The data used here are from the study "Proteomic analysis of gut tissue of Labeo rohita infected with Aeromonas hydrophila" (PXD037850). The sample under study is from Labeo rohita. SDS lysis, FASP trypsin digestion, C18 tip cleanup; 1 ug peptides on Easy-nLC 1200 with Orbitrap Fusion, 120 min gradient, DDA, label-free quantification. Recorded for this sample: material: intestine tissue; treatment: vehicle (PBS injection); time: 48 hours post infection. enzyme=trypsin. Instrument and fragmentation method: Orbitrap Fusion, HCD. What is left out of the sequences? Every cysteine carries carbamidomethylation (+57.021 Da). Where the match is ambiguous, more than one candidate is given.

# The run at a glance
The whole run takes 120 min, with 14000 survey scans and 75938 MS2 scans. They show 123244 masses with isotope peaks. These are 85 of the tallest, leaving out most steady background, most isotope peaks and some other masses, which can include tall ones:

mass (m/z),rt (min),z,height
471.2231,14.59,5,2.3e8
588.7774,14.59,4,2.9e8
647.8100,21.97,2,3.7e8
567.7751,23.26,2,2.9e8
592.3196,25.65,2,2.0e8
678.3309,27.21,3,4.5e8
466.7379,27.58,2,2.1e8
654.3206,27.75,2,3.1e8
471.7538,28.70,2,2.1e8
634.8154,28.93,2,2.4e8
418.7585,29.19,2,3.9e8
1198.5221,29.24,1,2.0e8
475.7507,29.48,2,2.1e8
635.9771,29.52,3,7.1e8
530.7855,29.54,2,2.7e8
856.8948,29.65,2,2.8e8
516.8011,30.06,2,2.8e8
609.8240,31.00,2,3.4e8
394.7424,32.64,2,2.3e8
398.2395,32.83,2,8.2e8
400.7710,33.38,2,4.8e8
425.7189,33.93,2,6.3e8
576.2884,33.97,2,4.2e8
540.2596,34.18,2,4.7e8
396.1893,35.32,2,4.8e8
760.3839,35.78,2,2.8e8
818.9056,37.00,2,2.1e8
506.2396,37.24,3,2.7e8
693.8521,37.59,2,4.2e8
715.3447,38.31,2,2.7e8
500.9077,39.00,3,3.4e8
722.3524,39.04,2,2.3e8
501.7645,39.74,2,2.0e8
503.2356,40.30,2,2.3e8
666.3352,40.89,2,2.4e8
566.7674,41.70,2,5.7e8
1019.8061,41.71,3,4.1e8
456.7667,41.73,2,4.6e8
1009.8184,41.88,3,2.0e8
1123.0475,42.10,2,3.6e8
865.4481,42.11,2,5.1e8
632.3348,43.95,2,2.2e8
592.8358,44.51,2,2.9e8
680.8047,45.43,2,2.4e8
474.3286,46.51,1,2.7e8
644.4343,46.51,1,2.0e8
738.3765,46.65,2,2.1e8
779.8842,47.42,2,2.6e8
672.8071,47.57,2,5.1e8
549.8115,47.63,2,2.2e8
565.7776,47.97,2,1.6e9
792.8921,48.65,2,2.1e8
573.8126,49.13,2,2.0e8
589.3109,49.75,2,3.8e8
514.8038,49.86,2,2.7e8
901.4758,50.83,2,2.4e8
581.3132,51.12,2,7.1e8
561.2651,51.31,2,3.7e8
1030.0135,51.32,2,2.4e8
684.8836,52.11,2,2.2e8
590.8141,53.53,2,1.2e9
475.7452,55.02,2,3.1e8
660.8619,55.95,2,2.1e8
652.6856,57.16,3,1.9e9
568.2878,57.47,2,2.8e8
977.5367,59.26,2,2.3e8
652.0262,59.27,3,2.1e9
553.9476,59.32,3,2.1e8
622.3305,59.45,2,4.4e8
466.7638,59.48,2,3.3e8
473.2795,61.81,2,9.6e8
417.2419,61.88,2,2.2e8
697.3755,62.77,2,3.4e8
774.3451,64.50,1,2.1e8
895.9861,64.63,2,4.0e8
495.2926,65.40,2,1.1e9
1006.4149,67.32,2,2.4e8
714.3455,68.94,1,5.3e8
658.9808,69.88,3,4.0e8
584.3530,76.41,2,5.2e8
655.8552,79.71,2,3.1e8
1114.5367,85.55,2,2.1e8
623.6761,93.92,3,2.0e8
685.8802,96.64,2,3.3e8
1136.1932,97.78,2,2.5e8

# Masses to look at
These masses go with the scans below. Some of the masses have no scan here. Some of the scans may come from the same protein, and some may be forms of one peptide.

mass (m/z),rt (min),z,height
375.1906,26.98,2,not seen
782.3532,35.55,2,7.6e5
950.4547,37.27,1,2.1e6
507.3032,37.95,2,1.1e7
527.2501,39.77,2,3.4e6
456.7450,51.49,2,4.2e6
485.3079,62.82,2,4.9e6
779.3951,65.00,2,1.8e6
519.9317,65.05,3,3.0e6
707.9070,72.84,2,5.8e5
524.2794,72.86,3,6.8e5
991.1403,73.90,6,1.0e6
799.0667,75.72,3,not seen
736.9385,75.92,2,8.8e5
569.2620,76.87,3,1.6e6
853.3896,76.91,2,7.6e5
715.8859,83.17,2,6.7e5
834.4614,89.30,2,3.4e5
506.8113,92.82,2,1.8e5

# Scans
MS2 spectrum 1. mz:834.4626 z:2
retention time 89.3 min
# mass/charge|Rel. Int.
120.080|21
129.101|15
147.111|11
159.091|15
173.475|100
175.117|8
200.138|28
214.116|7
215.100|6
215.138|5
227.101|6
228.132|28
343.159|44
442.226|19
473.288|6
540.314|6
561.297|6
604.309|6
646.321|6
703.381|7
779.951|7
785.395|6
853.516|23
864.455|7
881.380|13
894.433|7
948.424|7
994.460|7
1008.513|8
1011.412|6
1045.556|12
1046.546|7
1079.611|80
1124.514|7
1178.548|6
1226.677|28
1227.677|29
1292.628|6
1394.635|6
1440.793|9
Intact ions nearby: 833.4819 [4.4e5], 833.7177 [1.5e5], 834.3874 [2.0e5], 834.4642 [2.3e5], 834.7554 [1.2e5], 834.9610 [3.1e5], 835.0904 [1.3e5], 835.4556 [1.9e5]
Matched peaks:
y1: 175.117
y8: 853.516
y10: 1079.611
y10++: 540.314
y11: 1226.677
b2: 228.132
b3: 343.159
b4: 442.226
b8-H2O: 894.433
a2: 200.138
DV internal: 215.100
PE internal: 227.101
imm F: 120.080
y11 13C: 1227.677
Putative IDs:
1) NIDVFPEPVAIANLR 0.99
Protein: Interferon-induced very large GTPase 1-like protein (ROHU_024005, A0A498MSI1)

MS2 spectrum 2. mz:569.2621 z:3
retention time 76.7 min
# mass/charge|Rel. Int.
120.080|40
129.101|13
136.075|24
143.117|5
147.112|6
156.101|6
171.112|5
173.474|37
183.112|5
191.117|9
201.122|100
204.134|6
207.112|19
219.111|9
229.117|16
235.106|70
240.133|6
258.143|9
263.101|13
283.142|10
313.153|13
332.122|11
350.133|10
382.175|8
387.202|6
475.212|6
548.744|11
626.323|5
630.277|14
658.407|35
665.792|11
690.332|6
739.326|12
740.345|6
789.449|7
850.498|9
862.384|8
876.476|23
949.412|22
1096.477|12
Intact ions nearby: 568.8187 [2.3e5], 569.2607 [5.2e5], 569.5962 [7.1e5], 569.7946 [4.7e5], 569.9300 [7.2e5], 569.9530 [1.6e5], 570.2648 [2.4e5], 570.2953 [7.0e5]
Matched peaks:
y1: 147.112
y2: 204.134
y6: 690.332
y8: 862.384
y9: 949.412
y9++: 475.212
y10: 1096.477
y10++: 548.744
y12++: 665.792
y13++: 739.326
b2: 229.117
b11++: 630.277
y1-H2O: 129.101
a2: 201.122
FA-CO internal: 191.117
AY-CO internal: 207.112
FA internal: 219.111
AY internal: 235.106
FAY internal: 382.175
imm F: 120.080
imm Y: 136.075
Putative IDs:
1) DIFAYFSGDKDDQGK 0.99
Protein: Thioredoxin domain-containing protein 17 (ROHU_034209, A0A498LEU3)
Apparently also in the isolation window: DFSMPLTISK, charge 2, m/z 569.80; its peaks: b2 263.101, b3 350.133, y6 658.407, y7 789.449, y8 876.476

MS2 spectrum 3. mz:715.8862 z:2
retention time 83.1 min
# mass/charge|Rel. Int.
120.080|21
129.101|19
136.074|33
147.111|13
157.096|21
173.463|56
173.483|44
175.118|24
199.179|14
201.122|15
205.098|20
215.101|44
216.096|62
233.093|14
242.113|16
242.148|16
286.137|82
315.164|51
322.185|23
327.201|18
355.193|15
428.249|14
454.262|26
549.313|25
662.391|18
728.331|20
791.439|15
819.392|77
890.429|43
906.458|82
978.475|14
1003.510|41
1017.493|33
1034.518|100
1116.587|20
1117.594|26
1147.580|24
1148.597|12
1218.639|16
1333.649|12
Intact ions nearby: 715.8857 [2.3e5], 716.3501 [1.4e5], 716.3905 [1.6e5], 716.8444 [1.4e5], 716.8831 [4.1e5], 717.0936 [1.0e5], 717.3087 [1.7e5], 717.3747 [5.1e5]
Matched peaks:
y1: 175.118
y2: 322.185
y7: 819.392
y8: 890.429
y9: 1003.510
y10: 1116.587
b2: 216.096
b3: 315.164
b4: 428.249
NVL internal: 327.201
imm F: 120.080
y10 13C: 1117.594
Putative IDs:
1) TNVLLAPLGDDFR 0.99
Protein: mannosyl-oligosaccharide 1,3-1,6-alpha-mannosidase (ROHU_026817, A0A498MKN3)
Apparently also in the isolation window: VDALQDEINFLR, charge 2, m/z 716.88; its peaks: b2 215.101, b3 286.137, y4 549.313, y5 662.391, y6 791.439, y7 906.458, y8 1034.518, y10 1218.639

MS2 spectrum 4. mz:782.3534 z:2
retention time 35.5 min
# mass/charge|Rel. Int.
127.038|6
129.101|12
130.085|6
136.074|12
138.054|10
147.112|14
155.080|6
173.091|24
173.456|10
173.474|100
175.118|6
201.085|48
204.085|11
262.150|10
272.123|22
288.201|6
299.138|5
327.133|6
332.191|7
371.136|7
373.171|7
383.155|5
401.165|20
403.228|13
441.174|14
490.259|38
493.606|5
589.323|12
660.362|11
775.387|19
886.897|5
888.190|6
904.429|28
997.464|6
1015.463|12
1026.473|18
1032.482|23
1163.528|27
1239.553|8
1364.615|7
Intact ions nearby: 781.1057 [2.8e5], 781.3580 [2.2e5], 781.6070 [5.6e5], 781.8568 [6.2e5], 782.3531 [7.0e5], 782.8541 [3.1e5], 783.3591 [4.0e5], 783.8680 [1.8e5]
Matched peaks:
y1: 147.112
y3: 332.191
y4: 403.228
y5: 490.259
y6: 589.323
y7: 660.362
y8: 775.387
y9: 904.429
y10: 1032.482
y11: 1163.528
b2: 201.085
b3: 272.123
b4: 401.165
y1-H2O: 129.101
y1-NH3: 130.085
y10-NH3: 1015.463
b4-H2O: 383.155
a2: 173.091
a4: 373.171
Putative IDs:
1) AEAEMQEDAVSAGQK 0.99
Protein: N-acetylgalactosamine-6-sulfatase (ROHU_026745, A0A498ML35)

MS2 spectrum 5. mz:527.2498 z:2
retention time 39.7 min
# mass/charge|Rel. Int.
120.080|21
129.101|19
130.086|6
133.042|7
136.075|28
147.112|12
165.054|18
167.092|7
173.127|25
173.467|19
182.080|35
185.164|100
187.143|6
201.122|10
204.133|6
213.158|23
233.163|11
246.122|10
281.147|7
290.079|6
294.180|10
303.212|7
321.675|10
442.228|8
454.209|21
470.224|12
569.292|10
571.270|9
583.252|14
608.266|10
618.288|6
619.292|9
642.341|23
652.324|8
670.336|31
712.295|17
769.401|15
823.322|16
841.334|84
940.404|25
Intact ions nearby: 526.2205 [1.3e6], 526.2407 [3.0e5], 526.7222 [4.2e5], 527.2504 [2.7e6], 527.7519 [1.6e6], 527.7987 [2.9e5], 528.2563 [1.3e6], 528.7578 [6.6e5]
Matched peaks:
y1: 147.112
y2: 294.180
y3: 454.209
y4: 583.252
y5: 712.295
y6: 841.334
y7: 940.404
b2: 213.158
y1-H2O: 129.101
y1-NH3: 130.086
y6-H2O: 823.322
a2: 185.164
EC internal: 290.079
imm F: 120.080
imm C(cam): 133.042
Putative IDs:
1) LVEEECFK 0.99
Protein: Thioredoxin domain-containing protein 17 (ROHU_034209, A0A498LEU3)

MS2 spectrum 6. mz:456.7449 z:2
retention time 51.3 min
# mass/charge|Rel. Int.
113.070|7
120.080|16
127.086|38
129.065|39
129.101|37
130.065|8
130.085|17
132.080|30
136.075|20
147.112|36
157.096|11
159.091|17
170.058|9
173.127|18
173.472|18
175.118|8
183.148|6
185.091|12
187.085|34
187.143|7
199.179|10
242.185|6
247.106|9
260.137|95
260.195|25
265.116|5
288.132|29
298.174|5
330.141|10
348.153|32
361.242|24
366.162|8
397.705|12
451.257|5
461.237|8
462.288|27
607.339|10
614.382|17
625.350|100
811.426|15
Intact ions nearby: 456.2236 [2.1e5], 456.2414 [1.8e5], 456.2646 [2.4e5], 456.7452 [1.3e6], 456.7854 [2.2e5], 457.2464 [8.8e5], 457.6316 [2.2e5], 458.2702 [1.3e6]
Matched peaks:
y1: 147.112
y2: 260.195
y3: 361.242
y4: 462.288
y5: 625.350
y6: 811.426
b2: 288.132
y1-H2O: 129.101
y1-NH3: 130.085
y2-H2O: 242.185
y5-H2O: 607.339
y6-NH3++: 397.705
a2: 260.137
YT-H2O internal: 247.106
YT internal: 265.116
YTT-H2O internal: 348.153
YTT internal: 366.162
imm Y: 136.075
imm W: 159.091
Putative IDs:
1) TWYTTLK 0.99
Protein: Translocator (ROHU_013224, A0A498LB99)

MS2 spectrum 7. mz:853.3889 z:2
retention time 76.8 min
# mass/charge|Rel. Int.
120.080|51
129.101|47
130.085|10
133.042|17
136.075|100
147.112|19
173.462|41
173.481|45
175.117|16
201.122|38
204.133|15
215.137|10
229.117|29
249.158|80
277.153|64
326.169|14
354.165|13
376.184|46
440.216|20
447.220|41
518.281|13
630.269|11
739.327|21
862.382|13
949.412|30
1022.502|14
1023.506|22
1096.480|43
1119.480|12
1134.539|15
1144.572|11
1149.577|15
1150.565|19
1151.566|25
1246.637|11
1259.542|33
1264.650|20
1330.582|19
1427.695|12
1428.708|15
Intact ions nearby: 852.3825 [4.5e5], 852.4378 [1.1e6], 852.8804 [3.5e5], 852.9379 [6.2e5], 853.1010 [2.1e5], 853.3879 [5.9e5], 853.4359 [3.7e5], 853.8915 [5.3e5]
Same neutral mass as scan 2, at another charge and at about the same time. Shared peaks include that scan's b2, y1, y2, y8, y9, y10 and y13++.
Matched peaks:
y1: 147.112
y2: 204.133
y8: 862.382
y9: 949.412
y10: 1096.480
y11++: 630.269
y12: 1330.582
y13++: 739.327
b2: 229.117
b3: 376.184
b4: 447.220
b11: 1259.542
y1-H2O: 129.101
y1-NH3: 130.085
a2: 201.122
imm F: 120.080
imm Y: 136.075
Putative IDs:
1) DIFAYFSGDKDDQGK 0.99
Protein: Thioredoxin domain-containing protein 17 (ROHU_034209, A0A498LEU3)
Apparently also in the isolation window: YLYLQNNYIEEIK, charge 2, m/z 851.94; its peaks: b2 277.153, b3 440.216, y4 518.281, y8 1022.502, y9 1150.565

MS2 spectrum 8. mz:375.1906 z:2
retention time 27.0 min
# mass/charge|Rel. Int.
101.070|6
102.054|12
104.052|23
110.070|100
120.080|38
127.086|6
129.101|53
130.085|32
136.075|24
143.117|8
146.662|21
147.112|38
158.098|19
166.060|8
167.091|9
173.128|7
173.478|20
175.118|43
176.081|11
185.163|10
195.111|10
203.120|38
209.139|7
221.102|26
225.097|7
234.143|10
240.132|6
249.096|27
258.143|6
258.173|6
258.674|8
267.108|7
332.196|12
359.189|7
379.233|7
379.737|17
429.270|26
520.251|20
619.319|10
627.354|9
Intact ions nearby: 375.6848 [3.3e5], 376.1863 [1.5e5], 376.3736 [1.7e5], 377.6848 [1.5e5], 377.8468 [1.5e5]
Matched peaks: no assignments
Putative IDs: none found

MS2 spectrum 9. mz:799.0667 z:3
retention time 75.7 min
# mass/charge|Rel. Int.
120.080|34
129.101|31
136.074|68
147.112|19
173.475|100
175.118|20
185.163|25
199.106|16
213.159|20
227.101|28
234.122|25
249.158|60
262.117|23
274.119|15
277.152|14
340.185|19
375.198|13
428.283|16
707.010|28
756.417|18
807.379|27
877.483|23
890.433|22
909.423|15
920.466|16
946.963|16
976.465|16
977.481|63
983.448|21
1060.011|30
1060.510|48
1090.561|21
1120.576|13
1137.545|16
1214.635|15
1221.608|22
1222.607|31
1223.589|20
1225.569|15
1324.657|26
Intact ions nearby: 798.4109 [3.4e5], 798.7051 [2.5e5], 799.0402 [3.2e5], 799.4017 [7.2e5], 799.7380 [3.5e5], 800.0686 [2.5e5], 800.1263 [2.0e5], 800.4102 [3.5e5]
Matched peaks:
y1: 147.112
y16++: 890.433
y17++: 946.963
y19++: 1060.011
y19+++: 707.010
b2: 277.152
y1-H2O: 129.101
a2: 249.158
LPE internal: 340.185
imm F: 120.080
imm Y: 136.074
y19++ 13C: 1060.510
Putative IDs:
1) YLPELLAEKDSLDSSFTHAMK 0.90
Protein: KH domain-containing, RNA-binding, signal transduction-associated protein 1 (H4Q32_009555, A0ABQ8M5C9)
Apparently also in the isolation window: LCSFLGLSTSVEER, charge 2, m/z 799.40; its peaks: y1 175.118, b2 274.119, y7 807.379, y8 920.466, y9 977.481, y10 1090.561, y12 1324.657

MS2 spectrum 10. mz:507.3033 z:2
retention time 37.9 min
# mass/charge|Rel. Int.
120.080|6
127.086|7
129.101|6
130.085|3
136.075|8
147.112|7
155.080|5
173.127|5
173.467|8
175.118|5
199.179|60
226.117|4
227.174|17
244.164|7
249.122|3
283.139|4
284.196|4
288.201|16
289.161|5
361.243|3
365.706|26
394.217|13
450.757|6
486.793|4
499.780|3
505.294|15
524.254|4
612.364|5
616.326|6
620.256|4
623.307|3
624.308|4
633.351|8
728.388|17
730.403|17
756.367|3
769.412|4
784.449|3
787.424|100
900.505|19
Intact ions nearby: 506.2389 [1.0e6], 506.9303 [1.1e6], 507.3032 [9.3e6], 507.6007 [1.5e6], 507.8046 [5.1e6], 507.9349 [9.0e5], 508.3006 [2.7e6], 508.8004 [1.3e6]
Matched peaks:
y1: 147.112
y3: 361.243
y5: 505.294
y6: 633.351
y7: 730.403
y7++: 365.706
y8: 787.424
y8++: 394.217
y9: 900.505
y9++: 450.757
b2: 227.174
b3: 284.196
y1-H2O: 129.101
y1-NH3: 130.085
y6-NH3: 616.326
y8-H2O: 769.412
a2: 199.179
GP-CO internal: 127.086
GP internal: 155.080
PQ internal: 226.117
GPQ internal: 283.139
Putative IDs:
1) ILGPQGSTIK 0.99
Protein: KH domain-containing, RNA-binding, signal transduction-associated protein 1 (H4Q32_009555, A0ABQ8M5C9)

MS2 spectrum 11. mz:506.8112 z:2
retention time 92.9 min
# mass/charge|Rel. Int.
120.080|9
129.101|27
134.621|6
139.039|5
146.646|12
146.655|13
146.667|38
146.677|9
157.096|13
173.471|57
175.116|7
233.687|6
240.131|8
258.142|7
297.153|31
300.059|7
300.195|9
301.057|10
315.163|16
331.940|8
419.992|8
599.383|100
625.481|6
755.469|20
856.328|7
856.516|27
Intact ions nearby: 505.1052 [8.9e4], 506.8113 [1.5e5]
Matched peaks:
y1: 175.116
y5: 599.383
y5++: 300.195
y7: 755.469
y8: 856.516
b1: 157.096
b2: 258.142
b3: 315.163
b2-H2O: 240.131
b3-H2O: 297.153
a1: 129.101
Putative IDs:
1) (carb)-LTGVPTLLR 0.90
Protein: Thioredoxin domain-containing protein 17 (ROHU_034209, A0A498LEU3)

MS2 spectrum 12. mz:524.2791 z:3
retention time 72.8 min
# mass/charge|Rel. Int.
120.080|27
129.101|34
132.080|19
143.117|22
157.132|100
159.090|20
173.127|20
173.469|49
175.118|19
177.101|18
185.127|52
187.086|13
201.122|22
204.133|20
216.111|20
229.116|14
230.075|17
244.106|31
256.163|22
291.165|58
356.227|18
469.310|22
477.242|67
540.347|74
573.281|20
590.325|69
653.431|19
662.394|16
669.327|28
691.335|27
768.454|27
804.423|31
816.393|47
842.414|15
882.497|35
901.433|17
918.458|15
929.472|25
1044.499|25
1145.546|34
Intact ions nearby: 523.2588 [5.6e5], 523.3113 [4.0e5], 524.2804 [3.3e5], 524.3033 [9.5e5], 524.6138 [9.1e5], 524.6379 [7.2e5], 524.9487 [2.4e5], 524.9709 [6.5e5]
Matched peaks:
y1: 175.118
y5: 669.327
y6: 816.393
y7: 929.472
y8: 1044.499
y9: 1145.546
y9++: 573.281
b2: 185.127
b3: 256.163
a2: 157.132
imm F: 120.080
Putative IDs:
1) ALAAVTDLFEEHVR 0.99
Protein: N-acetylgalactosamine-6-sulfatase (ROHU_026745, A0A498ML35)
Apparently also in the isolation window: KGGIIAIDNVLWSGK, charge 3, m/z 524.30; its peaks: y2 204.133, y3 291.165, b4 356.227, b5 469.310, y4 477.242, b6 540.347, y5 590.325, b7 653.431, b8 768.454, b9 882.497, y8 918.458

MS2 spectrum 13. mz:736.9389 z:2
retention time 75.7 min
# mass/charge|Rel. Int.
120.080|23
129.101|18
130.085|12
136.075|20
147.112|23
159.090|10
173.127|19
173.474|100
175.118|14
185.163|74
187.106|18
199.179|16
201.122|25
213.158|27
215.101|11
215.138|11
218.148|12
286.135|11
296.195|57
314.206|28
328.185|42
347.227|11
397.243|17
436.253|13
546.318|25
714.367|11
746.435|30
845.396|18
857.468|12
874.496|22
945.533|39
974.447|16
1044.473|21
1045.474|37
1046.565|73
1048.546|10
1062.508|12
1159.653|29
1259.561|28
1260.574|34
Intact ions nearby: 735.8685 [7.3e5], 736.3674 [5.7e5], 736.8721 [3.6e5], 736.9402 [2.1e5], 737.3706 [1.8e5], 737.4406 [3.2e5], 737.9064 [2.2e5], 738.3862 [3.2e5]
Matched peaks:
y1: 147.112
y3: 347.227
y6: 546.318
y8: 746.435
y9: 874.496
y10: 945.533
y11: 1046.565
y12: 1159.653
b2: 201.122
b3: 314.206
y1-H2O: 129.101
y1-NH3: 130.085
y9-NH3: 857.468
b3-H2O: 296.195
a2: 173.127
Putative IDs:
1) LSLLTAQSLGAASLK 0.99
Protein: mannosyl-oligosaccharide 1,3-1,6-alpha-mannosidase (ROHU_026817, A0A498MKN3)

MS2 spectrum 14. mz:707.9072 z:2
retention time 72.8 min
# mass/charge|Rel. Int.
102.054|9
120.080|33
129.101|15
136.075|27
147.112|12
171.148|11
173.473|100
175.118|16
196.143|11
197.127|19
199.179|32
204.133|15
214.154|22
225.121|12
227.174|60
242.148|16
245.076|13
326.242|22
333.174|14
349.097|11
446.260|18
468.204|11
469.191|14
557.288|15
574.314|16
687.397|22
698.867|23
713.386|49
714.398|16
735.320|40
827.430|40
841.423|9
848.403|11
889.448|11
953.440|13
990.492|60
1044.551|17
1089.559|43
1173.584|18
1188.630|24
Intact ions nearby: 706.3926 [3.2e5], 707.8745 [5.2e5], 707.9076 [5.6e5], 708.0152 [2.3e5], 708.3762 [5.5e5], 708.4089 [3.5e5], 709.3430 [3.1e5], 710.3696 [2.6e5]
Matched peaks:
y1: 175.118
y6: 713.386
y7: 827.430
y8: 990.492
y9: 1089.559
y10: 1188.630
b2: 227.174
b3: 326.242
a2: 199.179
imm E: 102.054
imm Y: 136.075
Putative IDs:
1) LLVVYNPIEQAR 0.99
Protein: mannosyl-oligosaccharide 1,3-1,6-alpha-mannosidase (ROHU_026817, A0A498MKN3)

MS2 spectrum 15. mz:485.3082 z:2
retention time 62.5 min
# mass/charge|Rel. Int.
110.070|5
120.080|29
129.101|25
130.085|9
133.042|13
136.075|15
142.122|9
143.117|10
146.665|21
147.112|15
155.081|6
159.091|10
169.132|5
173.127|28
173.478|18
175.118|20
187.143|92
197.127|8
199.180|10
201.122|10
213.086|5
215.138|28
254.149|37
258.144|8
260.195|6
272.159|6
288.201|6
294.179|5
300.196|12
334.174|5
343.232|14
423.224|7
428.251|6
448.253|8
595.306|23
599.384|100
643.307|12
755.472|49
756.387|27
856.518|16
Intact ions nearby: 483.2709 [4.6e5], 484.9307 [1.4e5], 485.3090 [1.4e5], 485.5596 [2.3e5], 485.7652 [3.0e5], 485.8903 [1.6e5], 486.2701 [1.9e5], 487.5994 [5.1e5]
Against scan 11, this peptide measures about 43.01 Da lighter. Recurring here: that scan's y1, y5, y5++, y7 and y8. Shifted by that mass: that scan's b2 to 215.138, b3 to 272.159.
Matched peaks:
y1: 175.118
y2: 288.201
y5: 599.384
y5++: 300.196
y7: 755.472
y8: 856.518
b2: 215.138
b3: 272.159
b2-H2O: 197.127
b3-H2O: 254.149
a2: 187.143
TGV internal: 258.144
Putative IDs:
1) LTGVPTLLR 0.99
Protein: Thioredoxin domain-containing protein 17 (ROHU_034209, A0A498LEU3)

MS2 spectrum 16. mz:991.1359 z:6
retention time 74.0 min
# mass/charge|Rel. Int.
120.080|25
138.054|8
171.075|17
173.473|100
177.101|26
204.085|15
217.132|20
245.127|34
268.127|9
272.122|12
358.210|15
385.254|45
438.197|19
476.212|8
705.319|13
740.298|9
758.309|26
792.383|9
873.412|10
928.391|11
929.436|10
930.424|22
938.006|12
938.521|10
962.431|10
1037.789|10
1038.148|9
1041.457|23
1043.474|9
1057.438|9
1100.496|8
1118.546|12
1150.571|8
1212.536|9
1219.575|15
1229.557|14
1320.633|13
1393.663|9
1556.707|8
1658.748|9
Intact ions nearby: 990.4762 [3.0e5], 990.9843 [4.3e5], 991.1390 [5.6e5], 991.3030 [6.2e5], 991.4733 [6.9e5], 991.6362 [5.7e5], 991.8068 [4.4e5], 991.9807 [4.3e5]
Matched peaks: no assignments
Putative IDs: unknown

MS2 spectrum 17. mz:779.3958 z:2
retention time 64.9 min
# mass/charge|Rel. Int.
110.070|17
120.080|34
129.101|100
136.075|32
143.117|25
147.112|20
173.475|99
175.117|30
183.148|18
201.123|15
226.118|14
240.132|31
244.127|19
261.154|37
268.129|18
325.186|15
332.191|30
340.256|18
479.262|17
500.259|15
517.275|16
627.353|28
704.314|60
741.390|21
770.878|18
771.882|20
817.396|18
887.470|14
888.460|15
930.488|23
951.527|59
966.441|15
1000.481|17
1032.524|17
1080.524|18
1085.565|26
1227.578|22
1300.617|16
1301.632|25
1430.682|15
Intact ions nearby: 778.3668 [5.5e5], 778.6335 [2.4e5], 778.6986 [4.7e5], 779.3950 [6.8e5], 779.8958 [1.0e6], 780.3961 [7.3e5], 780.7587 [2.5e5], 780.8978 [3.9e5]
Matched peaks:
y1: 147.112
y2: 261.154
y3: 332.191
y4: 479.262
y11: 1300.617
b8: 966.441
y1-H2O: 129.101
y2-NH3: 244.127
b2-H2O: 240.132
parent-NH3++: 770.878
imm F: 120.080
imm Y: 136.075
Putative IDs:
1) KESETYLDLFANK 0.99
Protein: KH domain-containing, RNA-binding, signal transduction-associated protein 1 (H4Q32_009555, A0ABQ8M5C9)

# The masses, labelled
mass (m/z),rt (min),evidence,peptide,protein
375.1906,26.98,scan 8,unknown,-
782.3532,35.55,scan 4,AEAEMQEDAVSAGQK,N-acetylgalactosamine-6-sulfatase (A0A498ML35)
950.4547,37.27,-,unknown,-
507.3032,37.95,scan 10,ILGPQGSTIK,"KH domain-containing, RNA-binding, signal transduction-associated protein 1 (A0ABQ8M5C9)"
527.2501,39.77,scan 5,LVEEECFK,Thioredoxin domain-containing protein 17 (A0A498LEU3)
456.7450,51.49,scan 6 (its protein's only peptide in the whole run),TWYTTLK,Translocator (A0A498LB99) (rests on one peptide)
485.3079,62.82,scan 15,LTGVPTLLR,Thioredoxin domain-containing protein 17 (A0A498LEU3)
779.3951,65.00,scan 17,KESETYLDLFANK,"KH domain-containing, RNA-binding, signal transduction-associated protein 1 (A0ABQ8M5C9)"
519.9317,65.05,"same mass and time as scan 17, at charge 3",KESETYLDLFANK,"KH domain-containing, RNA-binding, signal transduction-associated protein 1 (A0ABQ8M5C9)"
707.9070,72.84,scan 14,LLVVYNPIEQAR,"mannosyl-oligosaccharide 1,3-1,6-alpha-mannosidase (A0A498MKN3)"
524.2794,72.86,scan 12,ALAAVTDLFEEHVR,N-acetylgalactosamine-6-sulfatase (A0A498ML35)
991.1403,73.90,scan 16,unknown,-
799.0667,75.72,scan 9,YLPELLAEKDSLDSSFTHAMK,"KH domain-containing, RNA-binding, signal transduction-associated protein 1 (A0ABQ8M5C9)"
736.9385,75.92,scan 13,LSLLTAQSLGAASLK,"mannosyl-oligosaccharide 1,3-1,6-alpha-mannosidase (A0A498MKN3)"
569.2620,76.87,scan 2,DIFAYFSGDKDDQGK,Thioredoxin domain-containing protein 17 (A0A498LEU3)
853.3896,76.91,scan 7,DIFAYFSGDKDDQGK,Thioredoxin domain-containing protein 17 (A0A498LEU3)
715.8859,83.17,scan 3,TNVLLAPLGDDFR,"mannosyl-oligosaccharide 1,3-1,6-alpha-mannosidase (A0A498MKN3)"
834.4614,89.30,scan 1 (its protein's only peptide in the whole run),NIDVFPEPVAIANLR,Interferon-induced very large GTPase 1-like protein (A0A498MSI1) (rests on one peptide)
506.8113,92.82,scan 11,(carb)-LTGVPTLLR,Thioredoxin domain-containing protein 17 (A0A498LEU3)

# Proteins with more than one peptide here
- Scans 2, 5, 7, 11 and 15: 3 peptides of Thioredoxin domain-containing protein 17 (ROHU_034209, A0A498LEU3). These scans cover residues 26-40, 90-98 and 105-112 of its 123 residues.
- Scans 3, 13 and 14: 3 peptides of mannosyl-oligosaccharide 1,3-1,6-alpha-mannosidase (ROHU_026817, A0A498MKN3). These scans cover residues 328-340, 565-576 and 816-830 of its 948 residues.
- Scans 4 and 12: 2 peptides of N-acetylgalactosamine-6-sulfatase (ROHU_026745, A0A498ML35). These scans cover residues 584-597 and 653-667 of its 680 residues.
- Scans 9, 10 and 17: 3 peptides of KH domain-containing, RNA-binding, signal transduction-associated protein 1 (H4Q32_009555, A0ABQ8M5C9). These scans cover residues 19-39, 55-67 and 91-100 of its 376 residues.